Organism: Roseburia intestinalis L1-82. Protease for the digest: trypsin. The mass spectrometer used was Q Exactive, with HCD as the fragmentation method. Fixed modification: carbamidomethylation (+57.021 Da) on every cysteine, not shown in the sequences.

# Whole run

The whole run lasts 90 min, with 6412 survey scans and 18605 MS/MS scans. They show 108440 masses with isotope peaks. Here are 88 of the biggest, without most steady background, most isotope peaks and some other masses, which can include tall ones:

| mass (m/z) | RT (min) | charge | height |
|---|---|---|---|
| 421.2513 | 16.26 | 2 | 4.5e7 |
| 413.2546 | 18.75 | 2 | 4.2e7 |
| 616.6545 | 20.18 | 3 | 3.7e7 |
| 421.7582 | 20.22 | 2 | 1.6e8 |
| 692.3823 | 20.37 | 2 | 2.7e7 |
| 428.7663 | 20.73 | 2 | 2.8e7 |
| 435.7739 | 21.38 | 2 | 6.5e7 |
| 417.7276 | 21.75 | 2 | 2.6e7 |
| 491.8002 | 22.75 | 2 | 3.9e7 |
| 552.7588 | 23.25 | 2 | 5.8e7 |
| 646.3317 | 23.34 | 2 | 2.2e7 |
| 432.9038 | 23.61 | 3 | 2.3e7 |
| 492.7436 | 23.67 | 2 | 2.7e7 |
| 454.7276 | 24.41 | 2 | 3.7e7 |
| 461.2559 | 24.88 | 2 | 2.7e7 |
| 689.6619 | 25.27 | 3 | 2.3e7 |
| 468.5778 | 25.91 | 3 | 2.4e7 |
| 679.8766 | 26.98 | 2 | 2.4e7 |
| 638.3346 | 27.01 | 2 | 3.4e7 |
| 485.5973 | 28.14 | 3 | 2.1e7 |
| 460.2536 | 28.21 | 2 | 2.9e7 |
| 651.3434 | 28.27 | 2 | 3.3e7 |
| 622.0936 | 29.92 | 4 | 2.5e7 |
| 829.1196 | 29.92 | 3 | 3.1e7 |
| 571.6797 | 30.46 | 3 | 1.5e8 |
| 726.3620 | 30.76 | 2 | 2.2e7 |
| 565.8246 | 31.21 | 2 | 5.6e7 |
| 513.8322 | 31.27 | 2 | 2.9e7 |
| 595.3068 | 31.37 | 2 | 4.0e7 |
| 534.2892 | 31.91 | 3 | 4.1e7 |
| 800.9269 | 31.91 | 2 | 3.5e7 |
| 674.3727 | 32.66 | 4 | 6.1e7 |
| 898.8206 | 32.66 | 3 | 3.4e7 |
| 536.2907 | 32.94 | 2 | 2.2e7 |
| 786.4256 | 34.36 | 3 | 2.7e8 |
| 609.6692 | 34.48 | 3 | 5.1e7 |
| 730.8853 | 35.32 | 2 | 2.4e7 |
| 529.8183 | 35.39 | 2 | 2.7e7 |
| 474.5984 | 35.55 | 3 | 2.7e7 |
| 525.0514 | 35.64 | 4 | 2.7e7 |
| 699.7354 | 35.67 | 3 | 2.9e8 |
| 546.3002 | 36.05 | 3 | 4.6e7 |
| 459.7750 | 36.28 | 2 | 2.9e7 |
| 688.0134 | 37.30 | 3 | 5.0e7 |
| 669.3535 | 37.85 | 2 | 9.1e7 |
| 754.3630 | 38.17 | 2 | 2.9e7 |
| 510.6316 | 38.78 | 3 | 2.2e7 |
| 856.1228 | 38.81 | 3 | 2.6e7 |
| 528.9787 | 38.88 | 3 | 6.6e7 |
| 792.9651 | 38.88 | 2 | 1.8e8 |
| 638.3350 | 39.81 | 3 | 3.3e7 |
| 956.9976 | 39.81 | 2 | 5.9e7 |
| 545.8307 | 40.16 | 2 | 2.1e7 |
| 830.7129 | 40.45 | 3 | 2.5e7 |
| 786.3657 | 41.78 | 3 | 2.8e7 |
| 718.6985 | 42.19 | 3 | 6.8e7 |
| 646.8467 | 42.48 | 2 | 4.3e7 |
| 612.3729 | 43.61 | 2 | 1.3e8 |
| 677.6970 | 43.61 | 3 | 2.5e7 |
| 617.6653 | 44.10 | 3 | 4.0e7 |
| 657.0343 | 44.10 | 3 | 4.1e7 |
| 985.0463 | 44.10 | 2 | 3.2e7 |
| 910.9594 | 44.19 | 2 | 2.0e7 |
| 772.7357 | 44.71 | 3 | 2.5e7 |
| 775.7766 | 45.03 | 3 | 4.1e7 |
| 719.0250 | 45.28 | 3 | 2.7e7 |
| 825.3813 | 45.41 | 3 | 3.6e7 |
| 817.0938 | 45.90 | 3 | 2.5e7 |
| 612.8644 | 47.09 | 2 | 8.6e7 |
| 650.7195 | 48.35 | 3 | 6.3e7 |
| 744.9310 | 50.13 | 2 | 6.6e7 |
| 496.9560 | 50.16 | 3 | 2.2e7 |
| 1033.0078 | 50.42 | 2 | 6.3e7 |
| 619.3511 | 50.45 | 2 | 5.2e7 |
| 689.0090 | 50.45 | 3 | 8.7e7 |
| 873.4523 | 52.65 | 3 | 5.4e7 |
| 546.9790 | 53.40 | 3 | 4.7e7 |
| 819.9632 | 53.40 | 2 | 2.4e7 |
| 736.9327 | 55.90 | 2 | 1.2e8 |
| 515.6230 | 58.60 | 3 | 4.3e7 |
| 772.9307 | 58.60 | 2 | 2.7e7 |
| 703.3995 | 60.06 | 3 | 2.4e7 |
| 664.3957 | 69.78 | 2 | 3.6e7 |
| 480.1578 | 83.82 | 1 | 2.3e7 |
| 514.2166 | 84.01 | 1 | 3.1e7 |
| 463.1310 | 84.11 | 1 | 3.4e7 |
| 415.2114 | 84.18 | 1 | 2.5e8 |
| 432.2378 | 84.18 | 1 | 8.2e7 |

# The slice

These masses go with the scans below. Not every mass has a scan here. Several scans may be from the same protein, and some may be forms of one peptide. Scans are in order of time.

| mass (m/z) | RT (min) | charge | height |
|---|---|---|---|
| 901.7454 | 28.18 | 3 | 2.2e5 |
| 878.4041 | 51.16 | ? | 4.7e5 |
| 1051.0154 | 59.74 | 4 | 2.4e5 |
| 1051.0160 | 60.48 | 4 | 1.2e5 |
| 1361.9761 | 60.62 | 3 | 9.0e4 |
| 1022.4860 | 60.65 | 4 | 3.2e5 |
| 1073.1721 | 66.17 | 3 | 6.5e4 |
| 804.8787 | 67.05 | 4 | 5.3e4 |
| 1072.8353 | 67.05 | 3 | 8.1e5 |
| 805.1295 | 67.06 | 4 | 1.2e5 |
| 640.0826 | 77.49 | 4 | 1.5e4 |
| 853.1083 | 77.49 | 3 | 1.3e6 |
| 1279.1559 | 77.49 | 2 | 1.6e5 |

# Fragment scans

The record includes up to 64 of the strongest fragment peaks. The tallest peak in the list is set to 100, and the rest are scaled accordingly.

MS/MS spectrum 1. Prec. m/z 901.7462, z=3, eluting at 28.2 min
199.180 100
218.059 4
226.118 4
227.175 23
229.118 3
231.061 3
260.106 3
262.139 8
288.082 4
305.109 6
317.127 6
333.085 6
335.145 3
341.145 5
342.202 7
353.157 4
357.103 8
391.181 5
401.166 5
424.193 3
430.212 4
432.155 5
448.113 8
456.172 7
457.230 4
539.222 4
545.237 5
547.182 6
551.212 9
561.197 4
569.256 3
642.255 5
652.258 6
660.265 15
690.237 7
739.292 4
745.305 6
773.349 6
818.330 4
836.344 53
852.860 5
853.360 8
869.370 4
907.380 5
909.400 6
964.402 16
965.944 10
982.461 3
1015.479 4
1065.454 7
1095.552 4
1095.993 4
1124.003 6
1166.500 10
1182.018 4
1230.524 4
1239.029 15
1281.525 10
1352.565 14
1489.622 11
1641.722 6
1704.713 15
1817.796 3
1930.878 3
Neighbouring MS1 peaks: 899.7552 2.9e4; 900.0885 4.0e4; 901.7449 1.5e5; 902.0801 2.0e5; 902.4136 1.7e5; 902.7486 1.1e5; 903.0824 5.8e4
Match: LIDDGCVLISQHADTTGAPSTCEDK 0.99
Protein: Basic membrane protein (ROSINTL182_07834, C7GD32)
Identified fragments:
199.180 100 <a2>
218.059 4 <internal-GC>
226.118 4 <internal-GAP>
227.175 23 <b2>
229.118 3 <internal-ID>
231.061 3 <internal-DD>
260.106 3 <internal-CV>
262.139 8 <y2>
288.082 4 <internal-DDG>
305.109 6 <none>
317.127 6 <internal-GCV>
333.085 6 <internal-DGC>
335.145 3 <internal-SQH-H2O>
341.145 5 <none>
342.202 7 <b3>
353.157 4 <internal-SQH>
357.103 8 <none>
391.181 5 <y3>
401.166 5 <internal-IDDG>
424.193 3 <internal-SQHA>
430.212 4 <internal-GCVL>
432.155 5 <internal-DGCV>
448.113 8 <internal-DDGC>
456.172 7 <none>
457.230 4 <b4>
539.222 4 <none>
545.237 5 <none>
547.182 6 <none>
551.212 9 <y4>
561.197 4 <none>
569.256 3 <none>
642.255 5 <none>
652.258 6 <y5>
660.265 15 <none>
690.237 7 <internal-PSTCED>
739.292 4 <y6>
745.305 6 <none>
773.349 6 <b7>
818.330 4 <y7-H2O>
836.344 53 <y7>
852.860 5 <y16++>
853.360 8 <y16++ isotope>
869.370 4 <none>
907.380 5 <y8>
909.400 6 <y17++>
964.402 16 <y9>
965.944 10 <y18++>
982.461 3 <none>
1015.479 4 <y19++>
1065.454 7 <y10>
1095.552 4 <none>
1095.993 4 <none>
1124.003 6 <y21++>
1166.500 10 <y11>
1182.018 4 <none>
1230.524 4 <y23-NH3++>
1239.029 15 <y23++>
1281.525 10 <y12>
1352.565 14 <y13>
1489.622 11 <y14>
1641.722 6 <none>
1704.713 15 <y16>
1817.796 3 <y17>
1930.878 3 <y18>

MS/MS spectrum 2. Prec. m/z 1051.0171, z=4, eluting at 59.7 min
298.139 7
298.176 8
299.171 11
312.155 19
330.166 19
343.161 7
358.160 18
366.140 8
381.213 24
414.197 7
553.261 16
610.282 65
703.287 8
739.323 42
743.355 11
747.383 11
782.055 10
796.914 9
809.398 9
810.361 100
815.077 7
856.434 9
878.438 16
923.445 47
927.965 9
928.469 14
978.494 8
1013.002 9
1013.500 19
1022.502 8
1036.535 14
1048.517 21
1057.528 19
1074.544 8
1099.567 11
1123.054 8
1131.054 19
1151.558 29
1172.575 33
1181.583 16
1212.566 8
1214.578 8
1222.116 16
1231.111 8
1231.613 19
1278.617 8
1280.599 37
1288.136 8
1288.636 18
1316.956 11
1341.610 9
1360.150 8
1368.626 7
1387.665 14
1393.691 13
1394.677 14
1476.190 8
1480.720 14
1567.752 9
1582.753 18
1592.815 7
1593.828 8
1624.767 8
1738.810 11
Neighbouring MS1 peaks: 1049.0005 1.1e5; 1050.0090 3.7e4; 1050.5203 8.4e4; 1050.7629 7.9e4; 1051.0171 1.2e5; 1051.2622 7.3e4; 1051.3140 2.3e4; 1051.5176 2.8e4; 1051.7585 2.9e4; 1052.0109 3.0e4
Match: VTEVENAIKDGSLHVFDTSAFTVNGSSLEDLIAEGGDYAK selected as M+2 0.90; alternatively VTEVENAIKDGSLHVFDTSAFTVN(deam)GSSLEDLIAEGGDYAK selected as M+1 0.10
Either deamidation, or the instrument picked a heavier isotope.
Protein: Basic membrane protein (ROSINTL182_07834, C7GD32)
Identified fragments for the leading candidate:
298.139 7 <none>
298.176 8 <none>
299.171 11 <internal-NAI>
312.155 19 <b3-H2O>
330.166 19 <b3>
343.161 7 <internal-VEN>
358.160 18 <internal-EVE>
366.140 8 <none>
381.213 24 <y3>
414.197 7 <internal-VENA>
553.261 16 <y5>
610.282 65 <y6>
703.287 8 <none>
739.323 42 <y7>
743.355 11 <b7>
747.383 11 <b14++>
782.055 10 <none>
796.914 9 <b15++>
809.398 9 <none>
810.361 100 <y8>
815.077 7 <none>
856.434 9 <b8>
878.438 16 <none>
923.445 47 <y9>
927.965 9 <b17++>
928.469 14 <b17++ isotope>
978.494 8 <b18++>
1013.002 9 <b19-H2O++>
1013.500 19 <b19-NH3++>
1022.502 8 <none>
1036.535 14 <y10>
1048.517 21 <b20-H2O++>
1057.528 19 <b20++>
1074.544 8 <none>
1099.567 11 <b10>
1123.054 8 <none>
1131.054 19 <b21++>
1151.558 29 <y11>
1172.575 33 <b22-H2O++>
1181.583 16 <b22++>
1212.566 8 <none>
1214.578 8 <y35+++>
1222.116 16 <b23-H2O++>
1231.111 8 <b23++>
1231.613 19 <b23++ isotope>
1278.617 8 <none>
1280.599 37 <y12>
1288.136 8 <b24++>
1288.636 18 <b24++ isotope>
1316.956 11 <none>
1341.610 9 <none>
1360.150 8 <b26++>
1368.626 7 <none>
1387.665 14 <none>
1393.691 13 <y13>
1394.677 14 <b27-H2O++>
1476.190 8 <none>
1480.720 14 <y14>
1567.752 9 <y15>
1582.753 18 <none>
1592.815 7 <b15>
1593.828 8 <b15 isotope>
1624.767 8 <y16>
1738.810 11 <y17>

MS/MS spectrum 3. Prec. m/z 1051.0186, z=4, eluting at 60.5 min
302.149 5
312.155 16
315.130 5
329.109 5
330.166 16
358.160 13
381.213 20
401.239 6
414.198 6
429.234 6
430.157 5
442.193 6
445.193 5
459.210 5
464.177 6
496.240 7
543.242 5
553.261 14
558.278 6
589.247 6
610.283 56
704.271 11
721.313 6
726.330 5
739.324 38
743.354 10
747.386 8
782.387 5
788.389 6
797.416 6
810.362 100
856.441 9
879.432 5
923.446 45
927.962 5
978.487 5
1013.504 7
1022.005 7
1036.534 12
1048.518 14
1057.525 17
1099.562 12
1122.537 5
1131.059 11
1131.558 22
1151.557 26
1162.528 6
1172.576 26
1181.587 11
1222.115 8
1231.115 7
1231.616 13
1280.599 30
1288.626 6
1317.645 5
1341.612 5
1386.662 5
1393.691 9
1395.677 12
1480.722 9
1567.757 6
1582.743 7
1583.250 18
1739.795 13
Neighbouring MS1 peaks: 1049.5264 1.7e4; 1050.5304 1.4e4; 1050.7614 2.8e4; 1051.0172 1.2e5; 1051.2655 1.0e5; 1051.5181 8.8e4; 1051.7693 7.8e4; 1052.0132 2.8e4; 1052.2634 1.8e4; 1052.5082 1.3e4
Match: VTEVENAIKDGSLHVFDTSAFTVN(deam)GSSLEDLIAEGGDYAK selected as M+1 0.80; alternatively VTEVENAIKDGSLHVFDTSAFTVNGSSLEDLIAEGGDYAK selected as M+2 0.05
Either deamidation, or the instrument picked a heavier isotope.
Protein: Basic membrane protein (ROSINTL182_07834, C7GD32)
Identified fragments for the leading candidate:
302.149 5 <none>
312.155 16 <b3-H2O>
315.130 5 <internal-ENA>
329.109 5 <none>
330.166 16 <b3>
358.160 13 <internal-EVE>
381.213 20 <y3>
401.239 6 <a4>
414.198 6 <internal-VENA>
429.234 6 <b4>
430.157 5 <none>
442.193 6 <none>
445.193 5 <internal-SLED>
459.210 5 <internal-TEVE>
464.177 6 <none>
496.240 7 <y4>
543.242 5 <none>
553.261 14 <y5>
558.278 6 <b5>
589.247 6 <none>
610.283 56 <y6>
704.271 11 <none>
721.313 6 <y7-H2O>
726.330 5 <b7-NH3>
739.324 38 <y7>
743.354 10 <b7>
747.386 8 <b14++>
782.387 5 <none>
788.389 6 <none>
797.416 6 <none>
810.362 100 <y8>
856.441 9 <b8>
879.432 5 <none>
923.446 45 <y9>
927.962 5 <b17++>
978.487 5 <b18++>
1013.504 7 <none>
1022.005 7 <b19++>
1036.534 12 <y10>
1048.518 14 <b20-H2O++>
1057.525 17 <b20++>
1099.562 12 <b10>
1122.537 5 <b21-NH3++>
1131.059 11 <b21++>
1131.558 22 <b21++ isotope>
1151.557 26 <y11>
1162.528 6 <none>
1172.576 26 <b22-H2O++>
1181.587 11 <b22++>
1222.115 8 <b23-H2O++>
1231.115 7 <b23++>
1231.616 13 <b23++ isotope>
1280.599 30 <y12>
1288.626 6 <b24++>
1317.645 5 <none>
1341.612 5 <none>
1386.662 5 <none>
1393.691 9 <y13>
1395.677 12 <none>
1480.722 9 <y14>
1567.757 6 <y15>
1582.743 7 <b30++>
1583.250 18 <b30++ isotope>
1739.795 13 <y17>

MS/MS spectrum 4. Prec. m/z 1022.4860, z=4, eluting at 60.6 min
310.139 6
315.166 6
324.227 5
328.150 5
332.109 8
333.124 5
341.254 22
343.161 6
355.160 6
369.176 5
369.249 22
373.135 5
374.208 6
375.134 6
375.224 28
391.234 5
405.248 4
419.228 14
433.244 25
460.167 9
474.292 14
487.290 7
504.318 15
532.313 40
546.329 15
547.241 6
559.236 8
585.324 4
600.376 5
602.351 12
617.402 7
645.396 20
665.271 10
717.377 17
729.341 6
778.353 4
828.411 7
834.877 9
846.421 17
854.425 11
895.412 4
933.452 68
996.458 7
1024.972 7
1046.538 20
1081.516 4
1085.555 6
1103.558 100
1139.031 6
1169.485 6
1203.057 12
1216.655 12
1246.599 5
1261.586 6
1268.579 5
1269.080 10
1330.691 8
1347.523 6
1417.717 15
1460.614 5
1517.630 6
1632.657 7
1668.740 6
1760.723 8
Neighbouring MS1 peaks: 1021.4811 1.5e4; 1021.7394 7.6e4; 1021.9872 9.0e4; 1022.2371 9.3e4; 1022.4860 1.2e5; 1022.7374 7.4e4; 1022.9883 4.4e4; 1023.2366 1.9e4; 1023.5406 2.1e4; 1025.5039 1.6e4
Match: VGVIYIGDENEGYTAAHMAGIDQMMSNLGLSEDQVVEK selected as M+3 0.99
Protein: Basic membrane protein (ROSINTL182_07834, C7GD32)
Identified fragments:
310.139 6 <none>
315.166 6 <internal-SNL>
324.227 5 <none>
328.150 5 <none>
332.109 8 <internal-SED>
333.124 5 <internal-MSN>
341.254 22 <a4>
343.161 6 <internal-DQV>
355.160 6 <none>
369.176 5 <none>
369.249 22 <b4>
373.135 5 <internal-ENE>
374.208 6 <none>
375.134 6 <internal-DQM>
375.224 28 <y3>
391.234 5 <none>
405.248 4 <none>
419.228 14 <none>
433.244 25 <internal-GVIY>
460.167 9 <internal-SEDQ>
474.292 14 <y4>
487.290 7 <none>
504.318 15 <a5>
532.313 40 <b5>
546.329 15 <none>
547.241 6 <none>
559.236 8 <none>
585.324 4 <y5-NH3>
600.376 5 <none>
602.351 12 <y5>
617.402 7 <a6>
645.396 20 <b6>
665.271 10 <none>
717.377 17 <y6>
729.341 6 <none>
778.353 4 <none>
828.411 7 <y7-H2O>
834.877 9 <none>
846.421 17 <y7>
854.425 11 <none>
895.412 4 <none>
933.452 68 <y8>
996.458 7 <b19++>
1024.972 7 <b20++>
1046.538 20 <y9>
1081.516 4 <b21++>
1085.555 6 <y10-H2O>
1103.558 100 <y10>
1139.031 6 <b22++>
1169.485 6 <none>
1203.057 12 <b23++>
1216.655 12 <none>
1246.599 5 <b12>
1261.586 6 <none>
1268.579 5 <b24++>
1269.080 10 <b24++ isotope>
1330.691 8 <y12>
1347.523 6 <none>
1417.717 15 <y13>
1460.614 5 <none>
1517.630 6 <none>
1632.657 7 <none>
1668.740 6 <none>
1760.723 8 <none>

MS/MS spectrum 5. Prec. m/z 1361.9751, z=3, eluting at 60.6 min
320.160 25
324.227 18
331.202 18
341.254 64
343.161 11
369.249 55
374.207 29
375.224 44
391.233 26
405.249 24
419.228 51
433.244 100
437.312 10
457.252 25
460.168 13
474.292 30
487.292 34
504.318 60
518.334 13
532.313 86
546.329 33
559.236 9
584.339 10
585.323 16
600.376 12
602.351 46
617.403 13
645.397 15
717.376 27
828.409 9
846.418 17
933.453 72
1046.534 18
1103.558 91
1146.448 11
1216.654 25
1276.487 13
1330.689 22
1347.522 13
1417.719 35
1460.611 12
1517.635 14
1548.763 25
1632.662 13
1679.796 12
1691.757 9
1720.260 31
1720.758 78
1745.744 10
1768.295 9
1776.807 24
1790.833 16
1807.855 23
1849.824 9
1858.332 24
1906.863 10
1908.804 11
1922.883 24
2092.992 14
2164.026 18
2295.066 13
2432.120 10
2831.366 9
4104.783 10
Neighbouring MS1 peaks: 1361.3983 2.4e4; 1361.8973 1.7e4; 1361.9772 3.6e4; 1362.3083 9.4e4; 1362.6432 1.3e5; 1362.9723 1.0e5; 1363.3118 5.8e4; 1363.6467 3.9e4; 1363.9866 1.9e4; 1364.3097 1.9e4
Match: VGVIYIGDENEGYTAAHMAGIDQMMSNLGLSEDQVVEK 0.99
Protein: Basic membrane protein (ROSINTL182_07834, C7GD32)
Identified fragments:
320.160 25 <none>
324.227 18 <none>
331.202 18 <none>
341.254 64 <a4>
343.161 11 <internal-DQV>
369.249 55 <b4>
374.207 29 <none>
375.224 44 <y3>
391.233 26 <none>
405.249 24 <none>
419.228 51 <none>
433.244 100 <internal-GVIY>
437.312 10 <none>
457.252 25 <none>
460.168 13 <internal-SEDQ>
474.292 30 <y4>
487.292 34 <none>
504.318 60 <a5>
518.334 13 <none>
532.313 86 <b5>
546.329 33 <none>
559.236 9 <none>
584.339 10 <y5-H2O>
585.323 16 <y5-NH3>
600.376 12 <none>
602.351 46 <y5>
617.403 13 <a6>
645.397 15 <b6>
717.376 27 <y6>
828.409 9 <y7-H2O>
846.418 17 <y7>
933.453 72 <y8>
1046.534 18 <y9>
1103.558 91 <y10>
1146.448 11 <none>
1216.654 25 <y11>
1276.487 13 <none>
1330.689 22 <y12>
1347.522 13 <none>
1417.719 35 <y13>
1460.611 12 <none>
1517.635 14 <none>
1548.763 25 <y14>
1632.662 13 <none>
1679.796 12 <y15>
1691.757 9 <y31++>
1720.260 31 <y32++>
1720.758 78 <y32++ isotope>
1745.744 10 <none>
1768.295 9 <y33-NH3++>
1776.807 24 <y33++>
1790.833 16 <y16-NH3>
1807.855 23 <y16>
1849.824 9 <y34-NH3++>
1858.332 24 <y34++>
1906.863 10 <none>
1908.804 11 <none>
1922.883 24 <y17>
2092.992 14 <y19>
2164.026 18 <y20>
2295.066 13 <y21>
2432.120 10 <y22>
2831.366 9 <none>
4104.783 10 <none>

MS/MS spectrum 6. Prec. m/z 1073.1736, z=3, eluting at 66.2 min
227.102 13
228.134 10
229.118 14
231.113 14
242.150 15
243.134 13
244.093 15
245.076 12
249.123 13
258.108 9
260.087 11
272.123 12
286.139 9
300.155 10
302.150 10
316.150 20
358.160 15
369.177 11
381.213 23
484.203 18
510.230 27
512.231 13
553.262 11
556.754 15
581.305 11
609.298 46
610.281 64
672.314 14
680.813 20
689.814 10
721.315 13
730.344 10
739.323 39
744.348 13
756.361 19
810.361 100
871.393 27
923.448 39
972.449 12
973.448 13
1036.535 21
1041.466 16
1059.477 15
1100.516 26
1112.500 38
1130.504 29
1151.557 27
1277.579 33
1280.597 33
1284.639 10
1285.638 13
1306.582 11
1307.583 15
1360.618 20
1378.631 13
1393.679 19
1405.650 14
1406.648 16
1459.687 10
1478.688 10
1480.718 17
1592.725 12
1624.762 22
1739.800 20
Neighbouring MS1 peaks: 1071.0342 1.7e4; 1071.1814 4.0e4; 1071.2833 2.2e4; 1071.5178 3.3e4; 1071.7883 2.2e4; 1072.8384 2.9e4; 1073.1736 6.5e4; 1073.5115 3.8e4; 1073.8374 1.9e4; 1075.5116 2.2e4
Match: DGSLHVFDTSAFTVN(deam)GSSLEDLIAEGGDYAK selected as M+1 0.90
Protein: Basic membrane protein (ROSINTL182_07834, C7GD32)
Identified fragments:
227.102 13 <none>
228.134 10 <none>
229.118 14 <internal-DL>
231.113 14 <internal-FT-H2O>
242.150 15 <none>
243.134 13 <internal-LE>
244.093 15 <internal-EGG>
245.076 12 <internal-ED>
249.123 13 <internal-FT>
258.108 9 <internal-AEG>
260.087 11 <b3>
272.123 12 <internal-VN(deam)G>
286.139 9 <none>
300.155 10 <none>
302.150 10 <none>
316.150 20 <internal-TVN(deam)>
358.160 15 <internal-LED>
369.177 11 <none>
381.213 23 <y3>
484.203 18 <none>
510.230 27 <b5>
512.231 13 <none>
553.262 11 <y5>
556.754 15 <b11-H2O++>
581.305 11 <a6>
609.298 46 <b6>
610.281 64 <y6>
672.314 14 <none>
680.813 20 <b13-H2O++>
689.814 10 <b13++>
721.315 13 <y7-H2O>
730.344 10 <b14-H2O++>
739.323 39 <y7>
744.348 13 <none>
756.361 19 <b7>
810.361 100 <y8>
871.393 27 <b8>
923.448 39 <y9>
972.449 12 <b9>
973.448 13 <b9 isotope>
1036.535 21 <y10>
1041.466 16 <b10-H2O>
1059.477 15 <b10>
1100.516 26 <none>
1112.500 38 <b11-H2O>
1130.504 29 <b11>
1151.557 27 <y11>
1277.579 33 <b12>
1280.597 33 <y12>
1284.639 10 <none>
1285.638 13 <none>
1306.582 11 <none>
1307.583 15 <none>
1360.618 20 <b13-H2O>
1378.631 13 <b13>
1393.679 19 <y13>
1405.650 14 <none>
1406.648 16 <none>
1459.687 10 <b14-H2O>
1478.688 10 <none>
1480.718 17 <y14>
1592.725 12 <b15>
1624.762 22 <y16>
1739.800 20 <y17>

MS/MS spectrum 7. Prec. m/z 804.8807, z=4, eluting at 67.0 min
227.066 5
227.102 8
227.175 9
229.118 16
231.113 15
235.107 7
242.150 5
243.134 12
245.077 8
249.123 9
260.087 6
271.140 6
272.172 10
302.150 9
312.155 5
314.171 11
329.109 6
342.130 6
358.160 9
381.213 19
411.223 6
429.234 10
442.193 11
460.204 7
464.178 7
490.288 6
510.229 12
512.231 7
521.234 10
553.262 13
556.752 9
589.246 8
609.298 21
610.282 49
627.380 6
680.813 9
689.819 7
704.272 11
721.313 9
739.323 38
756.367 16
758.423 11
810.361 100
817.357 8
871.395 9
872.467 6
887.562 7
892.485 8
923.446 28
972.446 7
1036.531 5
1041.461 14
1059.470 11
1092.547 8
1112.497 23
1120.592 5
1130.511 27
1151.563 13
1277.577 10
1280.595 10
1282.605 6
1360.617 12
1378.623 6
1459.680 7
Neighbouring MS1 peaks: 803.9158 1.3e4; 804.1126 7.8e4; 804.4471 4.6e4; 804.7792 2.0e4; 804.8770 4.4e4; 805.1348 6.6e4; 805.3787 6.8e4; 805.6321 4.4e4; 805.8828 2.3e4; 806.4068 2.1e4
Match: DGSLHVFDTSAFTVN(deam)GSSLEDLIAEGGDYAK 0.85; alternatively DGSLHVFDTSAFTVNGSSLEDLIAEGGDYAK selected as M+1 0.05
Either deamidation, or the instrument picked a heavier isotope.
Protein: Basic membrane protein (ROSINTL182_07834, C7GD32)
Identified fragments for the leading candidate:
227.066 5 <internal-ED-H2O>
227.102 8 <none>
227.175 9 <internal-LI>
229.118 16 <internal-DL>
231.113 15 <internal-FT-H2O>
235.107 7 <internal-YA>
242.150 5 <none>
243.134 12 <internal-LE>
245.077 8 <internal-ED>
249.123 9 <internal-FT>
260.087 6 <b3>
271.140 6 <none>
272.172 10 <none>
302.150 9 <none>
312.155 5 <none>
314.171 11 <internal-IAE>
329.109 6 <none>
342.130 6 <none>
358.160 9 <internal-LED>
381.213 19 <y3>
411.223 6 <none>
429.234 10 <none>
442.193 11 <none>
460.204 7 <none>
464.178 7 <none>
490.288 6 <none>
510.229 12 <b5>
512.231 7 <none>
521.234 10 <b10-H2O++>
553.262 13 <y5>
556.752 9 <b11-H2O++>
589.246 8 <none>
609.298 21 <b6>
610.282 49 <y6>
627.380 6 <none>
680.813 9 <b13-H2O++>
689.819 7 <b13++>
704.272 11 <none>
721.313 9 <y7-H2O>
739.323 38 <y7>
756.367 16 <b7>
758.423 11 <none>
810.361 100 <y8>
817.357 8 <none>
871.395 9 <b8>
872.467 6 <none>
887.562 7 <none>
892.485 8 <none>
923.446 28 <y9>
972.446 7 <b9>
1036.531 5 <y10>
1041.461 14 <b10-H2O>
1059.470 11 <b10>
1092.547 8 <none>
1112.497 23 <b11-H2O>
1120.592 5 <none>
1130.511 27 <b11>
1151.563 13 <y11>
1277.577 10 <b12>
1280.595 10 <y12>
1282.605 6 <none>
1360.617 12 <b13-H2O>
1378.623 6 <b13>
1459.680 7 <b14-H2O>

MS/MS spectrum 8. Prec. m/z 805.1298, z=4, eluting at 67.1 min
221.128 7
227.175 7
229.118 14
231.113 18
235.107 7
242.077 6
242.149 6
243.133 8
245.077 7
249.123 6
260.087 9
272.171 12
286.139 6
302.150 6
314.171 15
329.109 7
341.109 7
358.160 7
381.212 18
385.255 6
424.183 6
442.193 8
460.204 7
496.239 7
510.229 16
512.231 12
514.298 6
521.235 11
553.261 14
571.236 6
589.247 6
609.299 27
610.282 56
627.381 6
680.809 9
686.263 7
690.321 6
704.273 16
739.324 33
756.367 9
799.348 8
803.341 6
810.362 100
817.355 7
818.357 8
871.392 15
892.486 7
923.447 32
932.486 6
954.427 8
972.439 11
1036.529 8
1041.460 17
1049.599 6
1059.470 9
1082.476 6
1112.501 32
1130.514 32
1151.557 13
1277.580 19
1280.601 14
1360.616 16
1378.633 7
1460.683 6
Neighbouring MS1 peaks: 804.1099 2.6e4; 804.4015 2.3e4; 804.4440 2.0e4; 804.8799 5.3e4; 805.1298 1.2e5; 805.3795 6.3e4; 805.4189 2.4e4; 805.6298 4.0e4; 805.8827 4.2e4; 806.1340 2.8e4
Match: DGSLHVFDTSAFTVN(deam)GSSLEDLIAEGGDYAK selected as M+1 0.90
Protein: Basic membrane protein (ROSINTL182_07834, C7GD32)
Identified fragments:
221.128 7 <internal-FT-CO>
227.175 7 <internal-LI>
229.118 14 <internal-DL>
231.113 18 <internal-FT-H2O>
235.107 7 <internal-YA>
242.077 6 <b3-H2O>
242.149 6 <none>
243.133 8 <internal-LE>
245.077 7 <internal-ED>
249.123 6 <internal-FT>
260.087 9 <b3>
272.171 12 <none>
286.139 6 <none>
302.150 6 <none>
314.171 15 <internal-IAE>
329.109 7 <none>
341.109 7 <none>
358.160 7 <internal-LED>
381.212 18 <y3>
385.255 6 <none>
424.183 6 <none>
442.193 8 <none>
460.204 7 <none>
496.239 7 <y4>
510.229 16 <b5>
512.231 12 <none>
514.298 6 <none>
521.235 11 <b10-H2O++>
553.261 14 <y5>
571.236 6 <none>
589.247 6 <none>
609.299 27 <b6>
610.282 56 <y6>
627.381 6 <none>
680.809 9 <b13-H2O++>
686.263 7 <none>
690.321 6 <none>
704.273 16 <none>
739.324 33 <y7>
756.367 9 <b7>
799.348 8 <none>
803.341 6 <none>
810.362 100 <y8>
817.355 7 <none>
818.357 8 <none>
871.392 15 <b8>
892.486 7 <none>
923.447 32 <y9>
932.486 6 <none>
954.427 8 <b9-H2O>
972.439 11 <b9>
1036.529 8 <y10>
1041.460 17 <b10-H2O>
1049.599 6 <none>
1059.470 9 <b10>
1082.476 6 <b21-NH3++>
1112.501 32 <b11-H2O>
1130.514 32 <b11>
1151.557 13 <y11>
1277.580 19 <b12>
1280.601 14 <y12>
1360.616 16 <b13-H2O>
1378.633 7 <b13>
1460.683 6 <none>

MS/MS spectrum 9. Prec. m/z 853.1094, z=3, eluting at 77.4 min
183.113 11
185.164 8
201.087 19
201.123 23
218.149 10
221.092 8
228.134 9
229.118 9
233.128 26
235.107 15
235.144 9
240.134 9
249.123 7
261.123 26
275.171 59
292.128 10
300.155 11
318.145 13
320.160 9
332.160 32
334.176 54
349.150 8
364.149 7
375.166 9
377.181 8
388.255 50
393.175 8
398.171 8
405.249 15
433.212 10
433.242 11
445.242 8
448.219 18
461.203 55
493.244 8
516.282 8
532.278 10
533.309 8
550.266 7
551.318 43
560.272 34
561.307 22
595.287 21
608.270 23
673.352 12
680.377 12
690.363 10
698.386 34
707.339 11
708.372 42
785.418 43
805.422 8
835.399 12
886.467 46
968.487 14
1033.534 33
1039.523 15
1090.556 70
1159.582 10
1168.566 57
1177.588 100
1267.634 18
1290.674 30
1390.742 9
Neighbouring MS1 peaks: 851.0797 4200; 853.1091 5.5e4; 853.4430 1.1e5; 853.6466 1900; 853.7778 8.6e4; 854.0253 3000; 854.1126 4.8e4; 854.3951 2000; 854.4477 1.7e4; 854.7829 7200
Match: IGYVGAFPYAEVISGFTSFYLGAK 0.99
Protein: Basic membrane protein (ROSINTL182_07834, C7GD32)
Identified fragments:
183.113 11 <none>
185.164 8 <none>
201.087 19 <internal-AE>
201.123 23 <y2-NH3>
218.149 10 <y2>
221.092 8 <internal-GY>
228.134 9 <internal-VGA>
229.118 9 <internal-EV>
233.128 26 <internal-PY-CO>
235.107 15 <internal-YA>
235.144 9 <none>
240.134 9 <none>
249.123 7 <internal-FT>
261.123 26 <internal-PY>
275.171 59 <y3>
292.128 10 <internal-SGF>
300.155 11 <internal-AEV>
318.145 13 <none>
320.160 9 <internal-GYV>
332.160 32 <internal-PYA>
334.176 54 <b3>
349.150 8 <none>
364.149 7 <internal-YAE>
375.166 9 <none>
377.181 8 <internal-GYVG>
388.255 50 <y4>
393.175 8 <internal-SGFT>
398.171 8 <internal-SFY>
405.249 15 <a4>
433.212 10 <none>
433.242 11 <b4>
445.242 8 <none>
448.219 18 <none>
461.203 55 <internal-PYAE>
493.244 8 <none>
516.282 8 <none>
532.278 10 <none>
533.309 8 <a6>
550.266 7 <none>
551.318 43 <y5>
560.272 34 <internal-PYAEV>
561.307 22 <b6>
595.287 21 <none>
608.270 23 <none>
673.352 12 <internal-PYAEVI>
680.377 12 <a7>
690.363 10 <b7-H2O>
698.386 34 <y6>
707.339 11 <none>
708.372 42 <b7>
785.418 43 <y7>
805.422 8 <b8>
835.399 12 <none>
886.467 46 <y8>
968.487 14 <b9>
1033.534 33 <y9>
1039.523 15 <b10>
1090.556 70 <y10>
1159.582 10 <y11-H2O>
1168.566 57 <b11>
1177.588 100 <y11>
1267.634 18 <b12>
1290.674 30 <y12>
1390.742 9 <none>

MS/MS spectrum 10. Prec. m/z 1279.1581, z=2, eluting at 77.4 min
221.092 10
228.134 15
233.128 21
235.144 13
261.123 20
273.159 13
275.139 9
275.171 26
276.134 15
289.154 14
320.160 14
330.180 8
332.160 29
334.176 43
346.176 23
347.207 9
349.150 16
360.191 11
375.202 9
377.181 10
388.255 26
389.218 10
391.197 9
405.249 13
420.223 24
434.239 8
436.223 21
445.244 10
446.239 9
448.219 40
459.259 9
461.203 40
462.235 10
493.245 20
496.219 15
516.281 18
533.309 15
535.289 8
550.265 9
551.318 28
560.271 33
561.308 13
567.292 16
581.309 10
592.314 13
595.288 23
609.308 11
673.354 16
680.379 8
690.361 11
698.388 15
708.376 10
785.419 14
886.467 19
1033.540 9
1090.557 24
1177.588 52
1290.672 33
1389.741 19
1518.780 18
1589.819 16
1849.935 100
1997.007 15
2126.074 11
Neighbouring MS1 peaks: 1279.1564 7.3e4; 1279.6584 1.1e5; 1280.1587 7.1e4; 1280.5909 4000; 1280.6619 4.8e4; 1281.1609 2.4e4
The same neutral mass as scan 9, at another charge and at about the same time. Recurring here: that scan's y5, y6, y7, y8, y9, y10, y11 and y12.
Match: IGYVGAFPYAEVISGFTSFYLGAK 0.99
Protein: Basic membrane protein (ROSINTL182_07834, C7GD32)
Identified fragments:
221.092 10 <internal-GY>
228.134 15 <internal-VGA>
233.128 21 <internal-PY-CO>
235.144 13 <none>
261.123 20 <internal-PY>
273.159 13 <none>
275.139 9 <none>
275.171 26 <y3>
276.134 15 <internal-GAF>
289.154 14 <none>
320.160 14 <internal-GYV>
330.180 8 <none>
332.160 29 <internal-PYA>
334.176 43 <b3>
346.176 23 <none>
347.207 9 <none>
349.150 16 <none>
360.191 11 <none>
375.202 9 <internal-VGAF>
377.181 10 <internal-GYVG>
388.255 26 <y4>
389.218 10 <none>
391.197 9 <internal-YVGA>
405.249 13 <none>
420.223 24 <none>
434.239 8 <none>
436.223 21 <none>
445.244 10 <none>
446.239 9 <none>
448.219 40 <none>
459.259 9 <none>
461.203 40 <internal-PYAE>
462.235 10 <none>
493.245 20 <none>
496.219 15 <none>
516.281 18 <none>
533.309 15 <a6>
535.289 8 <none>
550.265 9 <none>
551.318 28 <y5>
560.271 33 <internal-PYAEV>
561.308 13 <b6>
567.292 16 <none>
581.309 10 <none>
592.314 13 <none>
595.288 23 <none>
609.308 11 <none>
673.354 16 <internal-PYAEVI>
680.379 8 <a7>
690.361 11 <b7-H2O>
698.388 15 <y6>
708.376 10 <b7>
785.419 14 <y7>
886.467 19 <y8>
1033.540 9 <y9>
1090.557 24 <y10>
1177.588 52 <y11>
1290.672 33 <y12>
1389.741 19 <y13>
1518.780 18 <y14>
1589.819 16 <y15>
1849.935 100 <y17>
1997.007 15 <y18>
2126.074 11 <none>

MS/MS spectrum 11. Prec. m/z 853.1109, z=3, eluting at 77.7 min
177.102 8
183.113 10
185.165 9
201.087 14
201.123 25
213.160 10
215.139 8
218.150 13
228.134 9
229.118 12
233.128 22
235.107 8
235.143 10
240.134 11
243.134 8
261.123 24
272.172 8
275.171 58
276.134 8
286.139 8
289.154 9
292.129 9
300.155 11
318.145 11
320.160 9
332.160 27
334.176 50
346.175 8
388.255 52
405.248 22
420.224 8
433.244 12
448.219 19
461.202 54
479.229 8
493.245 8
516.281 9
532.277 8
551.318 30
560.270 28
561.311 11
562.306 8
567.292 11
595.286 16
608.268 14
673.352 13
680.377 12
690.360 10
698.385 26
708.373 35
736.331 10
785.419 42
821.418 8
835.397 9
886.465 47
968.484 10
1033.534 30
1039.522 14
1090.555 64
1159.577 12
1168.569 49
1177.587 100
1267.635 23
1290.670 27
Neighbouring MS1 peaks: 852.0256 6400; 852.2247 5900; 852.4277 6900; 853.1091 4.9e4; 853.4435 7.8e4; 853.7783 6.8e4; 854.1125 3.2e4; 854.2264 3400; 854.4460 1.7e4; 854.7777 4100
The same precursor as scan 9 and at about the same time. Recurring here: that scan's y5, y6, y7, y8, y9, y10, y11 and y12.
Match: IGYVGAFPYAEVISGFTSFYLGAK 0.99
Protein: Basic membrane protein (ROSINTL182_07834, C7GD32)
Identified fragments:
177.102 8 <none>
183.113 10 <none>
185.165 9 <internal-VI-CO>
201.087 14 <internal-AE>
201.123 25 <y2-NH3>
213.160 10 <internal-VI>
215.139 8 <none>
218.150 13 <y2>
228.134 9 <internal-VGA>
229.118 12 <internal-EV>
233.128 22 <internal-PY-CO>
235.107 8 <internal-YA>
235.143 10 <none>
240.134 11 <none>
243.134 8 <none>
261.123 24 <internal-PY>
272.172 8 <none>
275.171 58 <y3>
276.134 8 <internal-GAF>
286.139 8 <none>
289.154 9 <none>
292.129 9 <internal-SGF>
300.155 11 <internal-AEV>
318.145 11 <none>
320.160 9 <internal-GYV>
332.160 27 <internal-PYA>
334.176 50 <b3>
346.175 8 <none>
388.255 52 <y4>
405.248 22 <a4>
420.224 8 <none>
433.244 12 <b4>
448.219 19 <none>
461.202 54 <internal-PYAE>
479.229 8 <internal-AFPY>
493.245 8 <none>
516.281 9 <none>
532.277 8 <none>
551.318 30 <y5>
560.270 28 <internal-PYAEV>
561.311 11 <none>
562.306 8 <none>
567.292 11 <none>
595.286 16 <none>
608.268 14 <none>
673.352 13 <internal-PYAEVI>
680.377 12 <a7>
690.360 10 <b7-H2O>
698.385 26 <y6>
708.373 35 <b7>
736.331 10 <none>
785.419 42 <y7>
821.418 8 <none>
835.397 9 <none>
886.465 47 <y8>
968.484 10 <b9>
1033.534 30 <y9>
1039.522 14 <b10>
1090.555 64 <y10>
1159.577 12 <y11-H2O>
1168.569 49 <b11>
1177.587 100 <y11>
1267.635 23 <b12>
1290.670 27 <y12>

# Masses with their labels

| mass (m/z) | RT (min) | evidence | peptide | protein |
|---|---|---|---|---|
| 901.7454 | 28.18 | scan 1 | LIDDGCVLISQHADTTGAPSTCEDK | Basic membrane protein (C7GD32) |
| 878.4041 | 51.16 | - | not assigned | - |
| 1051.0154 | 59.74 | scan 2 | VTEVENAIKDGSLHVFDTSAFTVNGSSLEDLIAEGGDYAK selected as M+2 | Basic membrane protein (C7GD32) |
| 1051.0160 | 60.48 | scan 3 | VTEVENAIKDGSLHVFDTSAFTVN(deam)GSSLEDLIAEGGDYAK selected as M+1 (uncertain) | Basic membrane protein (C7GD32) |
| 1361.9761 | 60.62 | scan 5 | VGVIYIGDENEGYTAAHMAGIDQMMSNLGLSEDQVVEK | Basic membrane protein (C7GD32) |
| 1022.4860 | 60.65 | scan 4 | VGVIYIGDENEGYTAAHMAGIDQMMSNLGLSEDQVVEK selected as M+3 | Basic membrane protein (C7GD32) |
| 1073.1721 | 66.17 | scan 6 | DGSLHVFDTSAFTVN(deam)GSSLEDLIAEGGDYAK selected as M+1 | Basic membrane protein (C7GD32) |
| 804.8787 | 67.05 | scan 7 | DGSLHVFDTSAFTVN(deam)GSSLEDLIAEGGDYAK | Basic membrane protein (C7GD32) |
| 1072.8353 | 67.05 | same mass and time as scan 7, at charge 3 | DGSLHVFDTSAFTVN(deam)GSSLEDLIAEGGDYAK | Basic membrane protein (C7GD32) |
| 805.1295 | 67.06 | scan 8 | DGSLHVFDTSAFTVN(deam)GSSLEDLIAEGGDYAK selected as M+1 | Basic membrane protein (C7GD32) |
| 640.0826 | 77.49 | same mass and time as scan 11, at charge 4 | IGYVGAFPYAEVISGFTSFYLGAK | Basic membrane protein (C7GD32) |
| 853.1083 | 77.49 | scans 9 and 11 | IGYVGAFPYAEVISGFTSFYLGAK | Basic membrane protein (C7GD32) |
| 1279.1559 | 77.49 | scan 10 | IGYVGAFPYAEVISGFTSFYLGAK | Basic membrane protein (C7GD32) |

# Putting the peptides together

- Scans 1, 2, 3, 4, 5, 6, 7, 8, 9, 10 and 11: 5 peptides of Basic membrane protein (ROSINTL182_07834, C7GD32). These scans cover residues 83-120, 221-244, 273-297 and 372-411 of its 444 residues.